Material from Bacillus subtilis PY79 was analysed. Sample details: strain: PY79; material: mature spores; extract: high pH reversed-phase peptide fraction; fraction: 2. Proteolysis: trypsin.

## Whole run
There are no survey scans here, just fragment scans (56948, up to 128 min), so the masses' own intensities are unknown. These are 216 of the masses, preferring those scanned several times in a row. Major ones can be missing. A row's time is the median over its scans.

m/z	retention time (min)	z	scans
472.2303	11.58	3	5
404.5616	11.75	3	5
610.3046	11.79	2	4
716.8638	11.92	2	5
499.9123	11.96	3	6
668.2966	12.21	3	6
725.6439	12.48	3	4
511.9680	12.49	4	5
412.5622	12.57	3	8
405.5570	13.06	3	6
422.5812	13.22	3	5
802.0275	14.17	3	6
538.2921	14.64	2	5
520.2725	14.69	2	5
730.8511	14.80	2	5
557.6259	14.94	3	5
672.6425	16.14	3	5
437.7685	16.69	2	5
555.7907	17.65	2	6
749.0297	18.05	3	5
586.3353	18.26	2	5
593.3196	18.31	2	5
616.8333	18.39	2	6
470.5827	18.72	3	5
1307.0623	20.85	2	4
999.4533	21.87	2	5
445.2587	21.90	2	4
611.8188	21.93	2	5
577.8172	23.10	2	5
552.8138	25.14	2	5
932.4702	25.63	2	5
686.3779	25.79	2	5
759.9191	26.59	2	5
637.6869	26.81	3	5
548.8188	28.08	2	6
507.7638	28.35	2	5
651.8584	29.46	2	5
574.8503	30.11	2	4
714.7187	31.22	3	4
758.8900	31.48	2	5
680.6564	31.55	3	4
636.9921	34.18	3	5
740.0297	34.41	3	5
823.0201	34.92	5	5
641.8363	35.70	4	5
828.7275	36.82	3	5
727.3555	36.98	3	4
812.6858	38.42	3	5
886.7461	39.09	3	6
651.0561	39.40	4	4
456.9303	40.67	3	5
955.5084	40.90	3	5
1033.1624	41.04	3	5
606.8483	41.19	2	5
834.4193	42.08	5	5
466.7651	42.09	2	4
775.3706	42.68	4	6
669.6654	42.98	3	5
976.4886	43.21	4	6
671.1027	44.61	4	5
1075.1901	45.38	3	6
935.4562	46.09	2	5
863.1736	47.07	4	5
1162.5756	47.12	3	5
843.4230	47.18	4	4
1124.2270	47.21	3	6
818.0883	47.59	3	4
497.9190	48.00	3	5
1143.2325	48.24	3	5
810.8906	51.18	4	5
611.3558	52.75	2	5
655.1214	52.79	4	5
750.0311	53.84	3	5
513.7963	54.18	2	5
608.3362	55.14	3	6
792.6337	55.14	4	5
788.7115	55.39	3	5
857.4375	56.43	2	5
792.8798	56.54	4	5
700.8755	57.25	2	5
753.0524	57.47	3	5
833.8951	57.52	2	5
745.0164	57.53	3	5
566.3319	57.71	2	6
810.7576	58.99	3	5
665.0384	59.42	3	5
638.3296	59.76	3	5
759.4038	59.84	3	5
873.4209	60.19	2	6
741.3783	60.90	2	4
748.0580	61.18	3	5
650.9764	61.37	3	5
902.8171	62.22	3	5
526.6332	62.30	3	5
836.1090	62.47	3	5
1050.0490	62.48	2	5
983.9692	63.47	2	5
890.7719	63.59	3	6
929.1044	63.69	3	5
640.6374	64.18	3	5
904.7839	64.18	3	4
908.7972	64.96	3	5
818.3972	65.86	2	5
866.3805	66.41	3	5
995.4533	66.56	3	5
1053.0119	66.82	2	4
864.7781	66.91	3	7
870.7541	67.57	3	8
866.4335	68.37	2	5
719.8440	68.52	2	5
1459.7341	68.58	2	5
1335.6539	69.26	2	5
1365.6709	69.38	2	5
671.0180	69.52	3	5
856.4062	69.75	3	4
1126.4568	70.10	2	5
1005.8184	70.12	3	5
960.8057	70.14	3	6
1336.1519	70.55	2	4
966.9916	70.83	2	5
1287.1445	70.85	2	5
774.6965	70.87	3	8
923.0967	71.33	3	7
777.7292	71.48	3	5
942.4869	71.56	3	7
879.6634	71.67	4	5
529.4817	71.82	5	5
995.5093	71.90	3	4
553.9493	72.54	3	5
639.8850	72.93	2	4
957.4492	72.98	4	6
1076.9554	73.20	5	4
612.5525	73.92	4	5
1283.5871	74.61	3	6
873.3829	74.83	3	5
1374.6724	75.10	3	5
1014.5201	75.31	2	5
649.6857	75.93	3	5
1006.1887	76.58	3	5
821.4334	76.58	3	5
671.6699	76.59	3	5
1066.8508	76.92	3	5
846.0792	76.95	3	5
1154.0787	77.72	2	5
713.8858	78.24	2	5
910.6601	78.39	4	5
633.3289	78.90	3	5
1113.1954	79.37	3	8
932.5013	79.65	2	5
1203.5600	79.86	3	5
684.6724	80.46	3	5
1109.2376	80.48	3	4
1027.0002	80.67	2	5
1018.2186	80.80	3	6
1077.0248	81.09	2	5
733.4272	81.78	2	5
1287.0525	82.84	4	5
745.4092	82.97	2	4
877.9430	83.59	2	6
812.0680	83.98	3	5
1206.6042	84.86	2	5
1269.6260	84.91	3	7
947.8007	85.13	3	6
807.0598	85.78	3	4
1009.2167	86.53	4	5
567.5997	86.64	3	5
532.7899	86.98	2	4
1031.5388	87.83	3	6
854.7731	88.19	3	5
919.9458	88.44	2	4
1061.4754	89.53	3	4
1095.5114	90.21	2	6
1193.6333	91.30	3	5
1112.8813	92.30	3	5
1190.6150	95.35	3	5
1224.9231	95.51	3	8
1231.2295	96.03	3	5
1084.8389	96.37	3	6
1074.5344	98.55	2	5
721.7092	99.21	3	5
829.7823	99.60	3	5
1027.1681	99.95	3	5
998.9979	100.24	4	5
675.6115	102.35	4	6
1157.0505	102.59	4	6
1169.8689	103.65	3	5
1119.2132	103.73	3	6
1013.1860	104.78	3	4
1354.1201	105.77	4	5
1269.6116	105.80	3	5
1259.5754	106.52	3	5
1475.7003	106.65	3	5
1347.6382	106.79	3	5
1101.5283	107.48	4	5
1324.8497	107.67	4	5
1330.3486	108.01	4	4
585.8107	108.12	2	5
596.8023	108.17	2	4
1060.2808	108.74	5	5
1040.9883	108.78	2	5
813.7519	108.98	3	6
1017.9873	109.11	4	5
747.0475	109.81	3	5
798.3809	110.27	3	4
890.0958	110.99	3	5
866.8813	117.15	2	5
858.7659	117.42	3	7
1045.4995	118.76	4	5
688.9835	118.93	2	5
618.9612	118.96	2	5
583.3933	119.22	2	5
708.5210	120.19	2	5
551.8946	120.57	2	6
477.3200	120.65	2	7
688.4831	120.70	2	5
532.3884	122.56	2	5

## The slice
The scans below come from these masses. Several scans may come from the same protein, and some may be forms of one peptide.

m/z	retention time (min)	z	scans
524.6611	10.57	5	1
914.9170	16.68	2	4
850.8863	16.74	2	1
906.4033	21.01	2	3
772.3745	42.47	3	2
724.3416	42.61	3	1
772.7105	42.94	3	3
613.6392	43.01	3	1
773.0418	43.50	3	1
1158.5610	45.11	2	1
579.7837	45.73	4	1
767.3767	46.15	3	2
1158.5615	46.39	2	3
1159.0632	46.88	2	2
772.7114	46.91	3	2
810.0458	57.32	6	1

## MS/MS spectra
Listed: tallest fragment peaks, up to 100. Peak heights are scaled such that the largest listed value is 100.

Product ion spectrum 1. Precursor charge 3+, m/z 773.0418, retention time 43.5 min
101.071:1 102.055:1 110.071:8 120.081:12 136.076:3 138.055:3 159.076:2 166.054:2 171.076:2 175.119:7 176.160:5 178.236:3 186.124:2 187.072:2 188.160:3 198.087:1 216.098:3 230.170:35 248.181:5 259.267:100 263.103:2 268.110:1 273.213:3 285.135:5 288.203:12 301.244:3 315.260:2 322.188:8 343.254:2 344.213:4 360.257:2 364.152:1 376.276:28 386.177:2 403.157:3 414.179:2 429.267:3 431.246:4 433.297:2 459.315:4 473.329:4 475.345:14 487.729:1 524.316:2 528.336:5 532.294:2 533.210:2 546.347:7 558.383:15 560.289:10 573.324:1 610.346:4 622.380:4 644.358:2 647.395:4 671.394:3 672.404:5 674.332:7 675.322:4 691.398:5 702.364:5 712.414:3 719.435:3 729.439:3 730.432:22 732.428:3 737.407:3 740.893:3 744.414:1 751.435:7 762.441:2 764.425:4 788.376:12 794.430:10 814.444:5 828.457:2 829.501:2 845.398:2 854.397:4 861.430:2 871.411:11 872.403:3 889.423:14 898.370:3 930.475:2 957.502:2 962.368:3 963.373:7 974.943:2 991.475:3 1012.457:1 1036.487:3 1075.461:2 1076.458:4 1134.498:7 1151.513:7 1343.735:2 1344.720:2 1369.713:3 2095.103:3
Assigned peaks: 376.276: y_1 +K(+229.16) | 475.345: y_2 +V | 622.380: y_3 +M(+15.99) | 737.407: y_4 +N(+0.98) | 794.430: y_5 +G | 344.213: b_1 +(+229.16)-N | 431.246: b_2 +S | 560.289: b_3 +E | 674.332: b_4 +N | 788.376: b_5 +N | 889.423: b_6 +T | 1036.487: b_7 +F | 1151.513: b_8 +D | 558.383: y_3-CH4SO | 730.432: y_5-CH4SO | 829.501: y_6-CH4SO | 871.411: b_6-H2O | 872.403: b_6-NH3 | 1134.498: b_8-NH3 | 532.294: a_3 | 861.430: a_6 | 364.152: int(TFD) | 102.055: Imm-E | 120.081: Imm-F | 230.170: intact tag
Peptide matches:
1. (+229.16)-NSENNTFDASNVGN(+0.98)M(+15.99)VK(+229.16) as its M+1 isotope (prob. 55%)
2. (+229.16)-NSENNTFDASN(+0.98)VGN(+0.98)M(+15.99)VK(+229.16) (prob. 30%)
Either deamidation, or the instrument picked a heavier isotope.

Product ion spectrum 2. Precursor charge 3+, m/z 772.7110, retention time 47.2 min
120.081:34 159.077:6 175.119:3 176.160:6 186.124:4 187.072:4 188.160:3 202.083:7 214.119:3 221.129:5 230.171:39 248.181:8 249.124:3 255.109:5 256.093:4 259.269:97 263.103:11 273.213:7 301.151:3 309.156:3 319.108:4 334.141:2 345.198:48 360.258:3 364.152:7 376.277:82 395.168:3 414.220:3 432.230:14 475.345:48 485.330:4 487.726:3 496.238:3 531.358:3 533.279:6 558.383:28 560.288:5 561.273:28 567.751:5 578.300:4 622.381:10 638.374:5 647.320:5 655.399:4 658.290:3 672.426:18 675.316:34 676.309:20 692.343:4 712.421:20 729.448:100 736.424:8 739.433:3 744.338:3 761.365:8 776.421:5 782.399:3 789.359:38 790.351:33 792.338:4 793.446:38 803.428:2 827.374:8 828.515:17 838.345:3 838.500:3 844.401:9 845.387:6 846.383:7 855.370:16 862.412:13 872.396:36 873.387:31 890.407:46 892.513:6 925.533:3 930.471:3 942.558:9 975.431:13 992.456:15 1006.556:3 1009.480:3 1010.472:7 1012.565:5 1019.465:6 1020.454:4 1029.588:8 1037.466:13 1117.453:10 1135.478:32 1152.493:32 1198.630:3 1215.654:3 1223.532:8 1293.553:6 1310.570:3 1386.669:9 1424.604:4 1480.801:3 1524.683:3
Assigned peaks: 376.277: y_1 +K(+229.16) | 475.345: y_2 +V | 622.381: y_3 +M(+15.99) | 736.424: y_4 +N | 793.446: y_5 +G | 892.513: y_6 +V | 1006.556: y_7 +N | 345.198: b_1 +(+229.16)-N(+0.98) | 432.230: b_2 +S | 561.273: b_3 +E | 675.316: b_4 +N | 789.359: b_5 +N | 890.407: b_6 +T | 1037.466: b_7 +F | 1152.493: b_8 +D | 1223.532: b_9 +A | 1310.570: b_10 +S | 1424.604: b_11 +N | 558.383: y_3-CH4SO | 672.426: y_4-CH4SO | 729.448: y_5-CH4SO | 776.421: y_5-NH3 | 828.515: y_6-CH4SO | 942.558: y_7-CH4SO | 1029.588: y_8-CH4SO | 1215.654: y_10-CH4SO | 414.220: b_2-H2O | 658.290: b_4-NH3 | 872.396: b_6-H2O | 873.387: b_6-NH3 | 1019.465: b_7-H2O | 1020.454: b_7-NH3 | 1135.478: b_8-NH3 | 1293.553: b_10-NH3 | 533.279: a_3 | 647.320: a_4 | 761.365: a_5 | 862.412: a_6 | 1009.480: a_7 | 159.077: int(AS) | 186.124: int(NV-CO) | 187.072: int(DA) | 202.083: int(SN) | 214.119: int(NV) | 221.129: int(TF-CO) | 249.124: int(TF) | 263.103: int(FD) | 301.151: int(SNV) | 319.108: int(GNM(+15.99)) | 334.141: int(FDA) | 364.152: int(TFD) | 120.081: Imm-F | 230.171: intact tag
Peptide matches:
1. (+229.16)-N(+0.98)SENNTFDASNVGNM(+15.99)VK(+229.16) (prob. 99%)

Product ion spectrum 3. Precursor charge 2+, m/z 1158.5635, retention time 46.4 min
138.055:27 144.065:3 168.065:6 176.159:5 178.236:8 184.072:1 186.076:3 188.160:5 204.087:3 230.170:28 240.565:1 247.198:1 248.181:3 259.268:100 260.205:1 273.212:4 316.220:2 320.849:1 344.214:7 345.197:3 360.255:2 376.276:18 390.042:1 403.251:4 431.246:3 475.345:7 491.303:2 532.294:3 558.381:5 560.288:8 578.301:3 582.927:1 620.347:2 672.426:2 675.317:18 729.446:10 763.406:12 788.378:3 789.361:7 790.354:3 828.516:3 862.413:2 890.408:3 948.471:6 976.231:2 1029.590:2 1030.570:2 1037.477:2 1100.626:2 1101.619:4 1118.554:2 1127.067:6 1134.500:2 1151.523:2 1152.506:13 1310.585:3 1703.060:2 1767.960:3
Same neutral mass as scan 2, in a different charge state. A modification may sit on another residue here, which would move the fragments between the two sites. Recurring here: that scan's b_4, b_5, b_6, b_7, b_8, b_10, y_1 and y_2.
Assigned peaks: 376.276: y_1 +K(+229.16) | 475.345: y_2 +V | 344.214: b_1 +(+229.16)-N | 431.246: b_2 +S | 560.288: b_3 +E | 675.317: b_4 +N(+0.98) | 789.361: b_5 +N | 890.408: b_6 +T | 1037.477: b_7 +F | 1152.506: b_8 +D | 1310.585: b_10 +AS | 558.381: y_3-CH4SO | 672.426: y_4-CH4SO | 729.446: y_5-CH4SO | 828.516: y_6-CH4SO | 1029.590: y_8-CH4SO | 1100.626: y_9-CH4SO | 1134.500: b_8-H2O | 316.220: a_1 | 403.251: a_2 | 532.294: a_3 | 862.413: a_6 | 230.170: intact tag
Peptide matches:
1. (+229.16)-NSEN(+0.98)NTFDASNVGNM(+15.99)VK(+229.16) (prob. 98%)

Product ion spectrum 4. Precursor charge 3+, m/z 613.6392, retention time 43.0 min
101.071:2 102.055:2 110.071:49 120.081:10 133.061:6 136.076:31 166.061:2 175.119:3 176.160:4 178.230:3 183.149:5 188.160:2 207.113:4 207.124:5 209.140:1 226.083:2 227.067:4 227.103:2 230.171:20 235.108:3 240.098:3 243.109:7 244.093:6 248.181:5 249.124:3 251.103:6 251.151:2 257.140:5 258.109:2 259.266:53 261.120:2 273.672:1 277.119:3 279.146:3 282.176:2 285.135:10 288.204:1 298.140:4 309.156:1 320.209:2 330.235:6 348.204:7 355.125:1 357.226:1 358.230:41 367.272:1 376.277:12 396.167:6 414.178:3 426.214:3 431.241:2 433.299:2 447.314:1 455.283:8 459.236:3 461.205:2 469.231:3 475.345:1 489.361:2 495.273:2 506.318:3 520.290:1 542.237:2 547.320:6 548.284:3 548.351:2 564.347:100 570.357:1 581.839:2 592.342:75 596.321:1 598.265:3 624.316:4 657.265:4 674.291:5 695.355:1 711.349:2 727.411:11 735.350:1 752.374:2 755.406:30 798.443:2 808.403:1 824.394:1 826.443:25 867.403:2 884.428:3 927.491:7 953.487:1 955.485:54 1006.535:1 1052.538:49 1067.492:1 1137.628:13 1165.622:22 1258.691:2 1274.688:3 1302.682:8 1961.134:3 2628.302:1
Assigned peaks: 133.061: y_1 +N | 261.120: y_2 +Q | 674.291: y_5 +HFE | 884.428: y_7 +PI | 358.230: b_1 +(+229.16)-Q | 455.283: b_2 +P | 592.342: b_3 +H | 755.406: b_4 +Y | 826.443: b_5 +A | 955.485: b_6 +E | 1052.538: b_7 +P | 1165.622: b_8 +I | 1302.682: b_9 +H | 243.109: y_2-H2O | 244.093: y_2-NH3 | 657.265: y_5-NH3 | 867.403: y_7-NH3 | 330.235: a_1 | 564.347: a_3 | 727.411: a_4 | 798.443: a_5 | 927.491: a_6 | 1137.628: a_8 | 1274.688: a_9 | 207.113: int(YA-CO) | 227.103: int(EP) | 235.108: int(YA) | 240.098: int(EQ-H2O) | 249.124: int(FE-CO) | 251.151: int(IH) | 257.140: int(HF-CO) | 258.109: int(EQ) | 277.119: int(FE) | 285.135: int(HF) | 298.140: int(AEP) | 348.204: int(PIH) | 396.167: int(HFE-H2O) | 414.178: int(HFE) | 461.205: int(YAEP) | 495.273: int(PIHF) | 542.237: int(HFEQ) | 598.265: int(PHYAE) | 624.316: int(PIHFE) | 752.374: int(PIHFEQ) | 101.071: Imm-Q | 102.055: Imm-E | 110.071: Imm-H | 120.081: Imm-F | 136.076: Imm-Y | 230.171: intact tag
Peptide matches:
1. (+229.16)-QPHYAEPIHFEQN (prob. 99%)

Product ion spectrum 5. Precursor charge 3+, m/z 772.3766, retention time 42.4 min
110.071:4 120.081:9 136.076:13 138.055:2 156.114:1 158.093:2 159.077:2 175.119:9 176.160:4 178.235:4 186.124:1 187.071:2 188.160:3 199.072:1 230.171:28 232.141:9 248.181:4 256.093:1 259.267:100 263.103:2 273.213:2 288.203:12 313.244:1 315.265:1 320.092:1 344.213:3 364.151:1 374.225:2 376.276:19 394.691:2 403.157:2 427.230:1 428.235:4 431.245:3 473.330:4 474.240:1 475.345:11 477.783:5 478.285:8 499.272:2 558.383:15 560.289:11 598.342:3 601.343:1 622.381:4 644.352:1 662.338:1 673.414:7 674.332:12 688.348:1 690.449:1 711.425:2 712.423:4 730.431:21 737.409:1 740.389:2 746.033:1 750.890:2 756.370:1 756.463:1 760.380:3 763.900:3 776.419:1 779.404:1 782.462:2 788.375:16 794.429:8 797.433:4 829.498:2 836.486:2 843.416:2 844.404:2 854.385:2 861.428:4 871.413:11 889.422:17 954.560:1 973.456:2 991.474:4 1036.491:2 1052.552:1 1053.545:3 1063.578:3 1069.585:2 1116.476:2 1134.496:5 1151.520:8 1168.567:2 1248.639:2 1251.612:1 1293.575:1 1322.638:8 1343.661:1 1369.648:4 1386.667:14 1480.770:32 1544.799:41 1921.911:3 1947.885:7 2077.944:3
Compared with scan 2, the neutral mass is about 1.00 Da lighter. Recurring here: that scan's y_1, y_2 and y_3. Shifted by that mass: that scan's b_6 to 889.422.
Assigned peaks: 376.276: y_1 +K(+229.16) | 475.345: y_2 +V | 622.381: y_3 +M(+15.99) | 344.213: b_1 +(+229.16)-N | 431.245: b_2 +S | 560.289: b_3 +E | 674.332: b_4 +N | 788.375: b_5 +N | 889.422: b_6 +T | 1036.491: b_7 +F | 1151.520: b_8 +D | 558.383: y_3-CH4SO | 776.419: y_5-NH3 | 871.413: b_6-H2O | 1134.496: b_8-NH3 | 760.380: a_5 | 861.428: a_6 | 364.151: int(TFD) | 120.081: Imm-F | 230.171: intact tag
Peptide matches:
1. (+229.16)-NSENNTFDASNVGNM(+15.99)VK(+229.16) (prob. 90%)

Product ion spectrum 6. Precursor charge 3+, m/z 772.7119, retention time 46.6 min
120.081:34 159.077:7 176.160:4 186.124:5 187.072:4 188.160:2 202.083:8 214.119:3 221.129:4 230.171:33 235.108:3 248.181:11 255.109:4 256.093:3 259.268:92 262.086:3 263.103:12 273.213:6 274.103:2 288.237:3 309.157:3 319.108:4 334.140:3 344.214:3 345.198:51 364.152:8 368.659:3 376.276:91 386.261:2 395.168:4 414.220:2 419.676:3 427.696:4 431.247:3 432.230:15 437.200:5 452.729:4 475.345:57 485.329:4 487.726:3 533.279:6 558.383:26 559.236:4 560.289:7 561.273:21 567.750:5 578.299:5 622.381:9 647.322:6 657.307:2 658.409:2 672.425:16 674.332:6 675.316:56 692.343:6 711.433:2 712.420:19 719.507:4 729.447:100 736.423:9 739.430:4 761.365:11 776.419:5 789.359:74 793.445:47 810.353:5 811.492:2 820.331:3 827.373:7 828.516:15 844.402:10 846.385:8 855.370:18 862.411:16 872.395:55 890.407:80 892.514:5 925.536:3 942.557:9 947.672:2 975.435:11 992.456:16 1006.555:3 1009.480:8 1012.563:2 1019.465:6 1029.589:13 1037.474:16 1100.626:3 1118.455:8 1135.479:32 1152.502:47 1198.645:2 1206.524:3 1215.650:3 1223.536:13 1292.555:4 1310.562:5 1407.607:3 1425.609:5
Same neutral mass as scan 3, at another charge and at about the same time. A modification may sit on another residue here, which would move the fragments between the two sites. Shared peaks include that scan's b_4, b_5, b_6, b_7, b_8, b_10, y_1 and y_2.
Assigned peaks: 376.276: y_1 +K(+229.16) | 475.345: y_2 +V | 622.381: y_3 +M(+15.99) | 736.423: y_4 +N | 793.445: y_5 +G | 892.514: y_6 +V | 1006.555: y_7 +N | 345.198: b_1 +(+229.16)-N(+0.98) | 432.230: b_2 +S | 561.273: b_3 +E | 675.316: b_4 +N | 789.359: b_5 +N | 890.407: b_6 +T | 1037.474: b_7 +F | 1152.502: b_8 +D | 1223.536: b_9 +A | 1310.562: b_10 +S | 558.383: y_3-CH4SO | 672.425: y_4-CH4SO | 729.447: y_5-CH4SO | 776.419: y_5-NH3 | 828.516: y_6-CH4SO | 942.557: y_7-CH4SO | 1029.589: y_8-CH4SO | 1100.626: y_9-CH4SO | 1215.650: y_10-CH4SO | 414.220: b_2-H2O | 657.307: b_4-H2O | 872.395: b_6-H2O | 1019.465: b_7-H2O | 1135.479: b_8-NH3 | 1206.524: b_9-NH3 | 1292.555: b_10-H2O | 533.279: a_3 | 647.322: a_4 | 761.365: a_5 | 862.411: a_6 | 1009.480: a_7 | 159.077: int(AS) | 186.124: int(NV-CO) | 187.072: int(DA) | 202.083: int(SN) | 214.119: int(NV) | 235.108: int(FD-CO) | 256.093: int(DAS-H2O) | 262.086: int(NM(+15.99)) | 263.103: int(FD) | 274.103: int(DAS) | 319.108: int(GNM(+15.99)) | 334.140: int(FDA) | 364.152: int(TFD) | 120.081: Imm-F | 230.171: intact tag
Peptide matches:
1. (+229.16)-N(+0.98)SENNTFDASNVGNM(+15.99)VK(+229.16) (prob. 95%)

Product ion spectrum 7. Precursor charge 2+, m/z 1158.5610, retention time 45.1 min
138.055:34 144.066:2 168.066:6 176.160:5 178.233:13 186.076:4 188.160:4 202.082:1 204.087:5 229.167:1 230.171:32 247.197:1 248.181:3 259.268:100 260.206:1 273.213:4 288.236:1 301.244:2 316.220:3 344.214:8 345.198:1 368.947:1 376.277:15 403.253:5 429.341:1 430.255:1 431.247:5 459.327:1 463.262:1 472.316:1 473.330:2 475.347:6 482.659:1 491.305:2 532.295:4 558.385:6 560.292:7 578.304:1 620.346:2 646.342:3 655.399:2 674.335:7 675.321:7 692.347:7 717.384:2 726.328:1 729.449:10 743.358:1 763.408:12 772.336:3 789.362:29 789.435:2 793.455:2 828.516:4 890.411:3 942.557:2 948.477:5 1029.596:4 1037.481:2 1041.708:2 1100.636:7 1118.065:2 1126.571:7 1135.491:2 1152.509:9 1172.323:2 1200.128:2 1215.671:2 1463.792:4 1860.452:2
Same neutral mass as scan 2, in a different charge state, but 2 min earlier. A modification may sit on another residue here, which would move the fragments between the two sites. Recurring here: that scan's b_5, b_6, b_7, b_8, y_1, y_2 and y_5.
Assigned peaks: 376.277: y_1 +K(+229.16) | 475.347: y_2 +V | 793.455: y_5 +GNM(+15.99) | 344.214: b_1 +(+229.16)-N | 431.247: b_2 +S | 560.292: b_3 +E | 674.335: b_4 +N | 789.362: b_5 +N(+0.98) | 890.411: b_6 +T | 1037.481: b_7 +F | 1152.509: b_8 +D | 558.385: y_3-CH4SO | 729.449: y_5-CH4SO | 828.516: y_6-CH4SO | 942.557: y_7-CH4SO | 1029.596: y_8-CH4SO | 1100.636: y_9-CH4SO | 772.336: b_5-NH3 | 1135.491: b_8-NH3 | 316.220: a_1 | 403.253: a_2 | 532.295: a_3 | 646.342: a_4 | 1126.571: precursor-CH4SO++ | 230.171: intact tag
Peptide matches:
1. (+229.16)-NSENN(+0.98)TFDASNVGNM(+15.99)VK(+229.16) (prob. 75%)
2. (+229.16)-NSEN(+0.98)NTFDASNVGNM(+15.99)VK(+229.16) (prob. 20%)
The peaks do not settle the modification site.

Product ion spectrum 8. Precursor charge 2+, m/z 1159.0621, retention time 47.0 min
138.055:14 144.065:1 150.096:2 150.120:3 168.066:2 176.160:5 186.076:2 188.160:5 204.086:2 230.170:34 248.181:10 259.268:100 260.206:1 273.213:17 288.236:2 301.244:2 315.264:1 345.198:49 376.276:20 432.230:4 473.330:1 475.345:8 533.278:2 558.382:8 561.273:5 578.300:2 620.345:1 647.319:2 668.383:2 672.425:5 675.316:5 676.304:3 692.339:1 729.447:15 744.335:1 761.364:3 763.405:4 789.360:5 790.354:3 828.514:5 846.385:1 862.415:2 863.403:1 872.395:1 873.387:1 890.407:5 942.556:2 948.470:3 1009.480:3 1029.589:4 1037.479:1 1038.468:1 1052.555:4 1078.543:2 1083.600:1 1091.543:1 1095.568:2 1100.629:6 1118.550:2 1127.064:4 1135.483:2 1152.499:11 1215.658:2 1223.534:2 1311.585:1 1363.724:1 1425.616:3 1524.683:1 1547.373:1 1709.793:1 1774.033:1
Assigned peaks: 376.276: y_1 +K(+229.16) | 475.345: y_2 +V | 345.198: b_1 +(+229.16)-N(+0.98) | 432.230: b_2 +S | 561.273: b_3 +E | 675.316: b_4 +N | 789.360: b_5 +N | 890.407: b_6 +T | 1037.479: b_7 +F | 1152.499: b_8 +D | 1223.534: b_9 +A | 558.382: y_3-CH4SO | 672.425: y_4-CH4SO | 729.447: y_5-CH4SO | 828.514: y_6-CH4SO | 942.556: y_7-CH4SO | 1029.589: y_8-CH4SO | 1100.629: y_9-CH4SO | 1215.658: y_10-CH4SO | 872.395: b_6-H2O | 873.387: b_6-NH3 | 1135.483: b_8-NH3 | 533.278: a_3 | 647.319: a_4 | 761.364: a_5 | 862.415: a_6 | 1009.480: a_7 | 230.170: intact tag
Peptide matches:
1. (+229.16)-N(+0.98)SENNTFDASNVGNM(+15.99)VK(+229.16) as its M+1 isotope (prob. 65%)
2. (+229.16)-N(+0.98)SENNTFDASN(+0.98)VGNM(+15.99)VK(+229.16) (prob. 25%)
Either deamidation, or the instrument picked a heavier isotope.

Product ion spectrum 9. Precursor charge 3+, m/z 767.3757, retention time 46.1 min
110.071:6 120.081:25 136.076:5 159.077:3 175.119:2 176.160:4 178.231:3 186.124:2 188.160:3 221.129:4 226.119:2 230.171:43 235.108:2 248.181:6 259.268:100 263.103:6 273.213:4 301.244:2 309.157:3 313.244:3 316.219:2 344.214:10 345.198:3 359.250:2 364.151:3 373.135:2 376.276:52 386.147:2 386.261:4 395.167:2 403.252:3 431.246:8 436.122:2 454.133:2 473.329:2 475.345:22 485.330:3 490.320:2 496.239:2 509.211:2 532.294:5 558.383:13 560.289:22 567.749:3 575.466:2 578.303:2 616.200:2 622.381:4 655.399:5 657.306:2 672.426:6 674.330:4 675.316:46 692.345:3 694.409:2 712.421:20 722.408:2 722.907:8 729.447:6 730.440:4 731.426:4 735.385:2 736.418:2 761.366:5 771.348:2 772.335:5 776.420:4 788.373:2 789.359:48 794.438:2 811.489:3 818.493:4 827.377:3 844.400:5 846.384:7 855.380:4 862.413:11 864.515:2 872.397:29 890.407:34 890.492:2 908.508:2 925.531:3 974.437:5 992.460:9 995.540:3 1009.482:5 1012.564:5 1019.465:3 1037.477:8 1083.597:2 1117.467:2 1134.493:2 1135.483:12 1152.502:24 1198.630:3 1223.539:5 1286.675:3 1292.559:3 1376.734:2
Compared with scan 2, the neutral mass is about 16.01 Da lighter. Recurring here: that scan's b_4, b_5, b_6, b_7, b_8, b_9, y_1 and y_2.
Assigned peaks: 376.276: y_1 +K(+229.16) | 475.345: y_2 +V | 344.214: b_1 +(+229.16)-N | 431.246: b_2 +S | 560.289: b_3 +E | 675.316: b_4 +N(+0.98) | 789.359: b_5 +N | 890.407: b_6 +T | 1037.477: b_7 +F | 1152.502: b_8 +D | 1223.539: b_9 +A | 359.250: y_1-NH3 | 862.413: y_14-NH3++ | 657.306: b_4-H2O | 771.348: b_5-H2O | 772.335: b_5-NH3 | 872.397: b_6-H2O | 1019.465: b_7-H2O | 1134.493: b_8-H2O | 1135.483: b_8-NH3 | 1292.559: b_10-H2O | 316.219: a_1 | 403.252: a_2 | 532.294: a_3 | 761.366: a_5 | 1009.482: a_7 | 159.077: int(AS) | 235.108: int(FD-CO) | 263.103: int(FD) | 364.151: int(TFD) | 120.081: Imm-F | 230.171: intact tag
Peptide matches:
1. (+229.16)-NSEN(+0.98)NTFDASNVGNMVK(+229.16) (prob. 60%)
2. (+229.16)-NSENN(+0.98)TFDASNVGNMVK(+229.16) (prob. 40%)
The peaks do not settle the modification site.

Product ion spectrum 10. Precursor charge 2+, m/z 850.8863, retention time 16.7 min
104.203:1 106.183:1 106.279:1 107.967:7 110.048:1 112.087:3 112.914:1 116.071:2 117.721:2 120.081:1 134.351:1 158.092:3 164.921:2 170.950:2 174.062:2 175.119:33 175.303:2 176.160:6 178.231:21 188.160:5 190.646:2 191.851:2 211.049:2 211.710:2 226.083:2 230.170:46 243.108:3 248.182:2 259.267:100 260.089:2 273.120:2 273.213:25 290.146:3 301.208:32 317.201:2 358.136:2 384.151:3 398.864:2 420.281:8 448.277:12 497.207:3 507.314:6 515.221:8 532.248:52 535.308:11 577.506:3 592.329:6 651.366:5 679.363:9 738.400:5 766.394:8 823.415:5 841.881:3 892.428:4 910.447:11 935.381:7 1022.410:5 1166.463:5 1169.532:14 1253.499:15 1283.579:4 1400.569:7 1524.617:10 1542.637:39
Assigned peaks: 175.119: y_1 +R | 290.146: y_2 +D | 532.248: y_4 +NQ | 935.381: y_9 | 1022.410: y_10 +S | 1166.463: y_12 +GS | 1253.499: y_13 +S | 1400.569: y_14 +F | 301.208: b_1 +(+229.16)-A | 448.277: b_2 +F | 535.308: b_3 +S | 592.329: b_4 +G | 679.363: b_5 +S | 766.394: b_6 +S | 823.415: b_7 +G | 910.447: b_8 +S | 1169.532: b_11 +SGD | 1283.579: b_12 +N | 158.092: y_1-NH3 | 273.120: y_2-NH3 | 515.221: y_4-NH3 | 892.428: b_8-H2O | 273.213: a_1 | 420.281: a_2 | 507.314: a_3 | 651.366: a_5 | 738.400: a_6 | 841.881: precursor-H2O++ | 243.108: int(NQ) | 260.089: int(SGD) | 358.136: int(DNQ) | 112.087: Imm-R-NH3 | 120.081: Imm-F | 230.170: intact tag
Peptide matches:
1. (+229.16)-AFSGSSGSSGDNQDR (prob. 99%)

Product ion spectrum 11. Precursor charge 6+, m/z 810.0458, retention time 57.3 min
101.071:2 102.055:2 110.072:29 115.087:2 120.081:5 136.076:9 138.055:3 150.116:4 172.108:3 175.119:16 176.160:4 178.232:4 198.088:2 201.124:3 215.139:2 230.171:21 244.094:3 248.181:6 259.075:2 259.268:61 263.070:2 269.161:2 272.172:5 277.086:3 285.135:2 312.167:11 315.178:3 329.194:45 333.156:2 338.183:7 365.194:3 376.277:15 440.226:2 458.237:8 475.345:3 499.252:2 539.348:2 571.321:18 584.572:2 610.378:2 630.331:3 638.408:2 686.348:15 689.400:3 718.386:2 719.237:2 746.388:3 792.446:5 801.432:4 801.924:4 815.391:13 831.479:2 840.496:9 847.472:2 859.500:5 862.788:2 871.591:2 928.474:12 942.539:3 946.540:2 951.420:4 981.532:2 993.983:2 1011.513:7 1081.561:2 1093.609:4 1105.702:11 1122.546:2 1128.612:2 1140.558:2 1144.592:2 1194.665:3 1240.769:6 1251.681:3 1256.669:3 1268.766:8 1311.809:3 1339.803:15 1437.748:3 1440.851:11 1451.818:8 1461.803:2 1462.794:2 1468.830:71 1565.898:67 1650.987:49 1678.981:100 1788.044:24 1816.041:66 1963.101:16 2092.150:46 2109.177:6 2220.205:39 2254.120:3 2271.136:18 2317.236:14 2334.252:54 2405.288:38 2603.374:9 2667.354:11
Assigned peaks: 175.119: y_1 +R | 329.194: y_3 +PG | 458.237: y_4 +E | 571.321: y_5 +L | 686.348: y_6 +D | 815.391: y_7 +E | 928.474: y_8 +L | 871.591: b_3 +(+229.16)-K(+229.16)RQ | 1105.702: b_5 +PH | 1268.766: b_6 +Y | 1339.803: b_7 +A | 1565.898: b_9 +EP | 1678.981: b_10 +I | 1816.041: b_11 +H | 1963.101: b_12 +F | 2092.150: b_13 +E | 2220.205: b_14 +Q | 2334.252: b_15 +N | 2405.288: b_16 +A | 312.167: y_3-NH3 | 440.226: y_4-H2O | 1451.818: b_8-NH3 | 831.479: b_10-NH3++ | 2317.236: b_15-NH3 | 1240.769: a_6 | 1311.809: a_7 | 1650.987: a_10 | 1788.044: a_11 | 285.135: int(HF) | 101.071: Imm-Q | 102.055: Imm-E | 110.072: Imm-H | 120.081: Imm-F | 136.076: Imm-Y | 230.171: intact tag
Peptide matches:
1. (+229.16)-K(+229.16)RQPHYAEPIHFEQNAMNVMDDNT(+79.97)MMEMLEDLEPGR (prob. 99%)

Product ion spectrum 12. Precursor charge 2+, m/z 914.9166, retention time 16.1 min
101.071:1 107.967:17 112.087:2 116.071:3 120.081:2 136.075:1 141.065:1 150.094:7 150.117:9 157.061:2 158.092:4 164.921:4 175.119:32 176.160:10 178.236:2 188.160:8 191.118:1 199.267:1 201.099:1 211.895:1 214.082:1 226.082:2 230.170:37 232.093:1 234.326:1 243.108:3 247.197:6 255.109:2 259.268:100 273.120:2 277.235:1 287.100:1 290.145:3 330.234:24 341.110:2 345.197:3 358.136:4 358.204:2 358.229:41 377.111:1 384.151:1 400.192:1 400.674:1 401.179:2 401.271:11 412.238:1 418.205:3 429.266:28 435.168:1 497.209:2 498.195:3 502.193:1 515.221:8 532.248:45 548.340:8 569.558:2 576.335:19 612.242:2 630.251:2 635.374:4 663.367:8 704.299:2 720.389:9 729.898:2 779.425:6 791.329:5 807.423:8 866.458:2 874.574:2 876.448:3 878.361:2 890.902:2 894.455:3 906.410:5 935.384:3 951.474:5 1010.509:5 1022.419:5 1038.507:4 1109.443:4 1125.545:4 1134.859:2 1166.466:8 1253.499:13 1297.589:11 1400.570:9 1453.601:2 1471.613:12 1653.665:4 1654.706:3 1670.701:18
Compared with scan 10, this peptide measures about 128.06 Da heavier. Shared peaks include scan 10's y_1, y_2, y_4, y_9, y_10, y_12, y_13 and y_14. Moved by the same mass: that scan's b_1 to 429.266 (b_2 here), b_2 to 576.335 (b_3 here), b_3 to 663.367 (b_4 here), b_4 to 720.389 (b_5 here), b_5 to 807.423 (b_6 here).
Assigned peaks: 175.119: y_1 +R | 290.145: y_2 +D | 418.205: y_3 +Q | 532.248: y_4 +N | 704.299: y_6 +GD | 791.329: y_7 +S | 878.361: y_8 +S | 935.384: y_9 +G | 1022.419: y_10 +S | 1109.443: y_11 +S | 1166.466: y_12 +G | 1253.499: y_13 +S | 1400.570: y_14 +F | 1471.613: y_15 +A | 358.229: b_1 +(+229.16)-Q | 429.266: b_2 +A | 576.335: b_3 +F | 663.367: b_4 +S | 720.389: b_5 +G | 807.423: b_6 +S | 894.455: b_7 +S | 951.474: b_8 +G | 1038.507: b_9 +S | 1125.545: b_10 +S | 1297.589: b_12 +GD | 1654.706: b_15 +NQD | 158.092: y_1-NH3 | 273.120: y_2-NH3 | 400.192: y_3-H2O | 401.179: y_3-NH3 | 515.221: y_4-NH3 | 630.251: y_5-NH3 | 1453.601: y_15-H2O | 412.238: b_2-NH3 | 876.448: b_7-H2O | 330.234: a_1 | 401.271: a_2 | 548.340: a_3 | 635.374: a_4 | 779.425: a_6 | 866.458: a_7 | 1010.509: a_9 | 906.410: precursor-NH3++ | 214.082: int(SGS-H2O) | 232.093: int(SGS) | 243.108: int(NQ) | 287.100: int(GDN) | 358.136: int(DNQ) | 101.071: Imm-Q | 112.087: Imm-R-NH3 | 120.081: Imm-F | 230.170: intact tag
Peptide matches:
1. (+229.16)-QAFSGSSGSSGDNQDR (prob. 99%)

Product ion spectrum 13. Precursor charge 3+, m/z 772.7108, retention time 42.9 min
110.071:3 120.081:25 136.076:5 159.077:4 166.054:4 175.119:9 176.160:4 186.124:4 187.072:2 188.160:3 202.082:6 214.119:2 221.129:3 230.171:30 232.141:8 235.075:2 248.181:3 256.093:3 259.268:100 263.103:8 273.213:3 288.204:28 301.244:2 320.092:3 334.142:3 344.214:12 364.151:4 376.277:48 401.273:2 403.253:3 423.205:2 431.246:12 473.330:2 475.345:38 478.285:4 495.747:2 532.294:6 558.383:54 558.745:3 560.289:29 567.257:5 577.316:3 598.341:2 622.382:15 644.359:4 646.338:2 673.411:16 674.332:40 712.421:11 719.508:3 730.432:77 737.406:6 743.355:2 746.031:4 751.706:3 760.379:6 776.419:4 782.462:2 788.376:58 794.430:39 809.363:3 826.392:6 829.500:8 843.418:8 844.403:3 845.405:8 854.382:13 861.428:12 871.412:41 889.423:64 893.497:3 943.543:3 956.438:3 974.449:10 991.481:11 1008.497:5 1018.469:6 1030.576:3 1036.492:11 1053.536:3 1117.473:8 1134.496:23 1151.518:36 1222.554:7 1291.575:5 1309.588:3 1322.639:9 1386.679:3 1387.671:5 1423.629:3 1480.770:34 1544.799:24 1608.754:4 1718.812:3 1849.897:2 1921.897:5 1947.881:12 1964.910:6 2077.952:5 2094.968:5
The same precursor as scan 2, but 4 min earlier. A modification may sit on another residue here, which would move the fragments between the two sites. The peaks in common include scan 2's y_1, y_2 and y_3.
Assigned peaks: 376.277: y_1 +K(+229.16) | 475.345: y_2 +V | 622.382: y_3 +M(+15.99) | 737.406: y_4 +N(+0.98) | 794.430: y_5 +G | 893.497: y_6 +V | 344.214: b_1 +(+229.16)-N | 431.246: b_2 +S | 560.289: b_3 +E | 674.332: b_4 +N | 788.376: b_5 +N | 889.423: b_6 +T | 1036.492: b_7 +F | 1151.518: b_8 +D | 1222.554: b_9 +A | 1309.588: b_10 +S | 1423.629: b_11 +N | 558.383: y_3-CH4SO | 673.411: y_4-CH4SO | 730.432: y_5-CH4SO | 829.500: y_6-CH4SO | 943.543: y_7-CH4SO | 1030.576: y_8-CH4SO | 871.412: b_6-H2O | 1134.496: b_8-NH3 | 1291.575: b_10-H2O | 403.253: a_2 | 532.294: a_3 | 646.338: a_4 | 760.379: a_5 | 861.428: a_6 | 1008.497: a_7 | 159.077: int(AS) | 186.124: int(NV-CO) | 187.072: int(DA) | 202.082: int(SN) | 214.119: int(NV) | 263.103: int(FD) | 320.092: int(GN(+0.98)M(+15.99)) | 334.142: int(FDA) | 364.151: int(TFD) | 120.081: Imm-F | 230.171: intact tag
Peptide matches:
1. (+229.16)-NSENNTFDASNVGN(+0.98)M(+15.99)VK(+229.16) (prob. 99%)

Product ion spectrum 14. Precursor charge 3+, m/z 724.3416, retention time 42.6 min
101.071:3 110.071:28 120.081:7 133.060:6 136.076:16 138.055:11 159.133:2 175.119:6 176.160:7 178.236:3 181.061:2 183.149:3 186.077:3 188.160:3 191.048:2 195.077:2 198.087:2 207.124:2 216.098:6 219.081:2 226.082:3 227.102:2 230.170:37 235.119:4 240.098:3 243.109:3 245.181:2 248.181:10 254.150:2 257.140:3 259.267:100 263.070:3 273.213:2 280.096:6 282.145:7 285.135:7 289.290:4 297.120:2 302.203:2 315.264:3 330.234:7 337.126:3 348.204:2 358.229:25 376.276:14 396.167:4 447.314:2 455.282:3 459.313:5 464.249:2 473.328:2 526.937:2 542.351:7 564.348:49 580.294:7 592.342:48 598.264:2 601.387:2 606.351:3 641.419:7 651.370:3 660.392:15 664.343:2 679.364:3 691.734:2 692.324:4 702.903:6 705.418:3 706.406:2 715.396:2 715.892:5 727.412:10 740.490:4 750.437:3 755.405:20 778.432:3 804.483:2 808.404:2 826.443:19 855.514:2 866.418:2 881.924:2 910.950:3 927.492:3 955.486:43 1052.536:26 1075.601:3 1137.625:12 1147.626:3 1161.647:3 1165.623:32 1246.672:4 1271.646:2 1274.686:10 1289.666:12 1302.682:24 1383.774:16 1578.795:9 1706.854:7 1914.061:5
Against scan 4, the neutral mass is about 332.11 Da heavier. Shared peaks include scan 4's b_3, b_4, b_5, b_6, b_7, b_8, b_9 and y_1.
Assigned peaks: 133.060: y_1 +N | 280.096: y_2 +M(+15.99) | 358.229: b_1 +(+229.16)-Q | 455.282: b_2 +P | 592.342: b_3 +H | 755.405: b_4 +Y | 826.443: b_5 +A | 955.486: b_6 +E | 1052.536: b_7 +P | 1165.623: b_8 +I | 1302.682: b_9 +H | 1578.795: b_11 +FE | 1706.854: b_12 +Q | 910.950: b_13++ +N | 216.098: y_2-CH4SO | 263.070: y_2-NH3 | 330.234: a_1 | 564.348: a_3 | 727.412: a_4 | 927.492: a_6 | 1137.625: a_8 | 1274.686: a_9 | 207.124: int(PH-CO) | 219.081: int(AM(+15.99)) | 227.102: int(EP) | 235.119: int(PH) | 243.109: int(QN) | 257.140: int(HF-CO) | 285.135: int(HF) | 348.204: int(PIH) | 598.264: int(PHYAE) | 101.071: Imm-Q | 110.071: Imm-H | 120.081: Imm-F | 136.076: Imm-Y | 230.170: intact tag
Peptide matches:
1. (+229.16)-QPHYAEPIHFEQNAM(+15.99)N (prob. 99%)

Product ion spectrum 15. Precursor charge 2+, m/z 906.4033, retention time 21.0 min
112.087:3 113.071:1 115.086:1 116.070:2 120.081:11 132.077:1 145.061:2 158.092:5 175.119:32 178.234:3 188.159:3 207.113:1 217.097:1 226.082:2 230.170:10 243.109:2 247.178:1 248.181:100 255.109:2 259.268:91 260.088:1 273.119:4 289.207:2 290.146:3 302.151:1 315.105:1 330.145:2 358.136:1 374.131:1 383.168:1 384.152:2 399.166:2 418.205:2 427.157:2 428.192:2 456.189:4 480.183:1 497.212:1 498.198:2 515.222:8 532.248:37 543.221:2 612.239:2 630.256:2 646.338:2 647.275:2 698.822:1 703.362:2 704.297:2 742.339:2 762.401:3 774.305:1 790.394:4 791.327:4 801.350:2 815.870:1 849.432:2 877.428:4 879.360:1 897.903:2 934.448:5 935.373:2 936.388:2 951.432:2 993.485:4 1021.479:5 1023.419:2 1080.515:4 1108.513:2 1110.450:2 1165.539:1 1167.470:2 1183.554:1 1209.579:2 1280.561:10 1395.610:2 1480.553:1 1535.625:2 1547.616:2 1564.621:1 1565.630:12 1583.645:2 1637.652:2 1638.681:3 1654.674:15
Relative to scan 12, this peptide measures about 17.03 Da lighter. Recurring here: scan 12's y_1, y_2, y_3, y_4, y_6 and y_7. Shifted by that mass: that scan's b_4 to 646.338, b_5 to 703.362, b_6 to 790.394, b_7 to 877.428, b_8 to 934.448.
Assigned peaks: 175.119: y_1 +R | 290.146: y_2 +D | 418.205: y_3 +Q | 532.248: y_4 +N | 647.275: y_5 +D | 704.297: y_6 +G | 791.327: y_7 +S | 646.338: b_4 | 703.362: b_5 +G | 790.394: b_6 +S | 877.428: b_7 +S | 934.448: b_8 +G | 1021.479: b_9 +S | 1108.513: b_10 +S | 1165.539: b_11 +G | 1280.561: b_12 +D | 158.092: y_1-NH3 | 273.119: y_2-NH3 | 515.222: y_4-NH3 | 774.305: y_7-NH3 | 762.401: a_6 | 849.432: a_7 | 993.485: a_9 | 1080.515: a_10 | 260.088: int(SGD) | 358.136: int(DNQ) | 374.131: int(SGDN) | 112.087: Imm-R-NH3 | 120.081: Imm-F | 230.170: intact tag
Peptide matches:
1. (+229.16)-Q(-17.03)AFSGSSGSSGDNQDR (prob. 70%)

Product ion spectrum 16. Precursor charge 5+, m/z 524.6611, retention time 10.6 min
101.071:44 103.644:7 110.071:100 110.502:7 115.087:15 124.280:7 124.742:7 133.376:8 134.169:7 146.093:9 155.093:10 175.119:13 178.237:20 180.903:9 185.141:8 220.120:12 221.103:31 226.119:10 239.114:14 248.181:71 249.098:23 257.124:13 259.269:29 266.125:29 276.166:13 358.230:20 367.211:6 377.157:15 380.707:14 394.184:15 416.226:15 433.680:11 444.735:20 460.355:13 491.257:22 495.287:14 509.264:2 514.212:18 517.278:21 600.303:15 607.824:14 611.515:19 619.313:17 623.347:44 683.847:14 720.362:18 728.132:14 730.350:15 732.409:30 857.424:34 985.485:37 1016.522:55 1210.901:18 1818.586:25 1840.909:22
Assigned peaks: 175.119: y_1 +R | 276.166: y_2 +T | 491.257: y_4 +SQ | 619.313: y_5 +Q | 720.362: y_6 +T | 857.424: y_7 +H | 985.485: y_8 +Q | 358.230: b_1 +(+229.16)-Q | 495.287: b_2 +H | 623.347: b_3 +Q | 380.707: b_4++ +H | 416.226: b_5++ +A | 444.735: b_6++ +G | 1016.522: b_7 +Q | 257.124: int(AGQ) | 266.125: int(HAG) | 394.184: int(QHQ) | 101.071: Imm-Q | 110.071: Imm-H
Peptide matches:
1. (+229.16)-QHQHAGQQQPQHQHTQSQTR (prob. 99%)

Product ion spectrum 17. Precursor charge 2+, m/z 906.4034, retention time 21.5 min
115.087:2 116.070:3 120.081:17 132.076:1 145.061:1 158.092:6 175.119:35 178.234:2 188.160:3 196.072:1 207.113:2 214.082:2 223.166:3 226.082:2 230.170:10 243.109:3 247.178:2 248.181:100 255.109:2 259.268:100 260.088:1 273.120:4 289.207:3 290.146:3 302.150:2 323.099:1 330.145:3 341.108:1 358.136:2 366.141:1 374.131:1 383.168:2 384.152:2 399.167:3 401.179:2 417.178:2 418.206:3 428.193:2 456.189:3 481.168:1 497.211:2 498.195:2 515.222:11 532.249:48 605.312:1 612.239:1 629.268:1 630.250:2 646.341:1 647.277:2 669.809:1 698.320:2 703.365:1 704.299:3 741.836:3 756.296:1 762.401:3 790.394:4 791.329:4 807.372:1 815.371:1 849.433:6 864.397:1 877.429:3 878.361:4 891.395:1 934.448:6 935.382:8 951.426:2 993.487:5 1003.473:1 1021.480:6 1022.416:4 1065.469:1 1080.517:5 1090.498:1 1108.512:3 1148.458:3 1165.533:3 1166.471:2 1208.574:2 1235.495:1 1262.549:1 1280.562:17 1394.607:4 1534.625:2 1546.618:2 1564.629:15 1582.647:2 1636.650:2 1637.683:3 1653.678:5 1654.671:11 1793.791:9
Against scan 12, this peptide measures about 17.03 Da lighter. The peaks in common include scan 12's y_3, y_4, y_6, y_7, y_8, y_9, y_10 and y_12. Shifted by that mass: scan 12's b_4 to 646.341, b_5 to 703.365, b_6 to 790.394, b_7 to 877.429, b_8 to 934.448.
Assigned peaks: 175.119: y_1 +R | 290.146: y_2 +D | 418.206: y_3 +Q | 532.249: y_4 +N | 647.277: y_5 +D | 704.299: y_6 +G | 791.329: y_7 +S | 878.361: y_8 +S | 935.382: y_9 +G | 1022.416: y_10 +S | 1166.471: y_12 +GS | 646.341: b_4 | 703.365: b_5 +G | 790.394: b_6 +S | 877.429: b_7 +S | 934.448: b_8 +G | 1021.480: b_9 +S | 1108.512: b_10 +S | 1165.533: b_11 +G | 1280.562: b_12 +D | 1394.607: b_13 +N | 1637.683: b_15 +QD | 158.092: y_1-NH3 | 273.120: y_2-NH3 | 401.179: y_3-NH3 | 515.222: y_4-NH3 | 629.268: y_5-H2O | 630.250: y_5-NH3 | 1148.458: y_12-H2O | 1235.495: y_13-H2O | 1003.473: b_9-H2O | 1090.498: b_10-H2O | 1262.549: b_12-H2O | 762.401: a_6 | 849.433: a_7 | 993.487: a_9 | 1080.517: a_10 | 260.088: int(SGD) | 358.136: int(DNQ) | 374.131: int(SGDN) | 120.081: Imm-F | 230.170: intact tag
Peptide matches:
1. (+229.16)-Q(-17.03)AFSGSSGSSGDNQDR (prob. 70%)

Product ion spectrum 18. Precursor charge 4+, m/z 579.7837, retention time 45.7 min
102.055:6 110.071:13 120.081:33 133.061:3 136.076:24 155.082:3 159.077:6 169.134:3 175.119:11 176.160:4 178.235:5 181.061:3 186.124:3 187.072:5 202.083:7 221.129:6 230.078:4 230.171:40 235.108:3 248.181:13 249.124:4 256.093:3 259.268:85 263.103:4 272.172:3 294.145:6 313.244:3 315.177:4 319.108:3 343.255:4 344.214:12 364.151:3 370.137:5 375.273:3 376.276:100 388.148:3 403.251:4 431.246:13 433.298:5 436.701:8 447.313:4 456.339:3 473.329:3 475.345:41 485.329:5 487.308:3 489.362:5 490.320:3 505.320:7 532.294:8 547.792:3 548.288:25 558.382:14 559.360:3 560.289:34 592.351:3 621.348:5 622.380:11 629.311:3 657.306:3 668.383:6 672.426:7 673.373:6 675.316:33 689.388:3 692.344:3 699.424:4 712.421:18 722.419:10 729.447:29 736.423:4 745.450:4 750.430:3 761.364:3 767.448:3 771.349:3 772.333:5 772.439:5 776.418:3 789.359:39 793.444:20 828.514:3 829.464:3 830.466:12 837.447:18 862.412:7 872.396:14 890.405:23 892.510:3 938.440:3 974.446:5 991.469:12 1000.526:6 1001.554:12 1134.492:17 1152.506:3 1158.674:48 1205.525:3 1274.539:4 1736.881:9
Same neutral mass as scan 13, at another charge, but 3 min later. A modification may sit on another residue here, which would move the fragments between the two sites. Shared peaks include that scan's b_1, b_2, b_3, y_1, y_2 and y_3.
Assigned peaks: 376.276: y_1 +K(+229.16) | 475.345: y_2 +V | 622.380: y_3 +M(+15.99) | 736.423: y_4 +N | 793.444: y_5 +G | 892.510: y_6 +V | 344.214: b_1 +(+229.16)-N | 431.246: b_2 +S | 560.289: b_3 +E | 675.316: b_4 +N(+0.98) | 789.359: b_5 +N | 890.405: b_6 +T | 1152.506: b_8 +FD | 558.382: y_3-CH4SO | 672.426: y_4-CH4SO | 729.447: y_5-CH4SO | 776.418: y_5-NH3 | 828.514: y_6-CH4SO | 657.306: b_4-H2O | 771.349: b_5-H2O | 772.333: b_5-NH3 | 872.396: b_6-H2O | 1134.492: b_8-H2O | 1205.525: b_9-H2O | 403.251: a_2 | 532.294: a_3 | 761.364: a_5 | 862.412: a_6 | 159.077: int(AS) | 187.072: int(DA) | 202.083: int(SN) | 221.129: int(TF-CO) | 230.078: int(N(+0.98)N) | 235.108: int(FD-CO) | 249.124: int(TF) | 263.103: int(FD) | 319.108: int(GNM(+15.99)) | 364.151: int(TFD) | 388.148: int(DASN) | 102.055: Imm-E | 120.081: Imm-F | 230.171: intact tag
Peptide matches:
1. (+229.16)-NSEN(+0.98)NTFDASNVGNM(+15.99)VK(+229.16) (prob. 95%)

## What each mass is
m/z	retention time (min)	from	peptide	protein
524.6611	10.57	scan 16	(+229.16)-QHQHAGQQQPQHQHTQSQTR	yhcM
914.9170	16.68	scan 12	(+229.16)-QAFSGSSGSSGDNQDR	yhcM
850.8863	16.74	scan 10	(+229.16)-AFSGSSGSSGDNQDR	yhcM
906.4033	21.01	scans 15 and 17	(+229.16)-Q(-17.03)AFSGSSGSSGDNQDR (uncertain)	yhcM, if the peptide is right
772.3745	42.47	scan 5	(+229.16)-NSENNTFDASNVGNM(+15.99)VK(+229.16)	yhcM
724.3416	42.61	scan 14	(+229.16)-QPHYAEPIHFEQNAM(+15.99)N	yhcM
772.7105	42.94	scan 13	(+229.16)-NSENNTFDASNVGN(+0.98)M(+15.99)VK(+229.16)	yhcM
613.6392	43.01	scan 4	(+229.16)-QPHYAEPIHFEQN	yhcM
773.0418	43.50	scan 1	(+229.16)-NSENNTFDASNVGN(+0.98)M(+15.99)VK(+229.16) as its M+1 isotope (uncertain)	yhcM
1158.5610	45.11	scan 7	(+229.16)-NSENN(+0.98)TFDASNVGNM(+15.99)VK(+229.16) (site uncertain)	yhcM
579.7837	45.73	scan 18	(+229.16)-NSEN(+0.98)NTFDASNVGNM(+15.99)VK(+229.16)	yhcM
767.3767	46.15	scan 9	(+229.16)-NSEN(+0.98)NTFDASNVGNMVK(+229.16) (site uncertain)	yhcM
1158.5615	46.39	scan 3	(+229.16)-NSEN(+0.98)NTFDASNVGNM(+15.99)VK(+229.16)	yhcM
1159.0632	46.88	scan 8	(+229.16)-N(+0.98)SENNTFDASNVGNM(+15.99)VK(+229.16) as its M+1 isotope (uncertain)	yhcM
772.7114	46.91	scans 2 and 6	(+229.16)-N(+0.98)SENNTFDASNVGNM(+15.99)VK(+229.16)	yhcM
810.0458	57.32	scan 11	(+229.16)-K(+229.16)RQPHYAEPIHFEQNAMNVMDDNT(+79.97)MMEMLEDLEPGR	yhcM

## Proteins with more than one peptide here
- Scans 1, 2, 3, 4, 5, 6, 7, 8, 9, 10, 11, 12, 13, 14, 16 and 18: 7 peptides of Uncharacterized protein YhcM (yhcM, P54597). These scans cover residues 45-77, 89-108 and 116-151 of its 151 residues. Scans 15 and 17 may belong here too.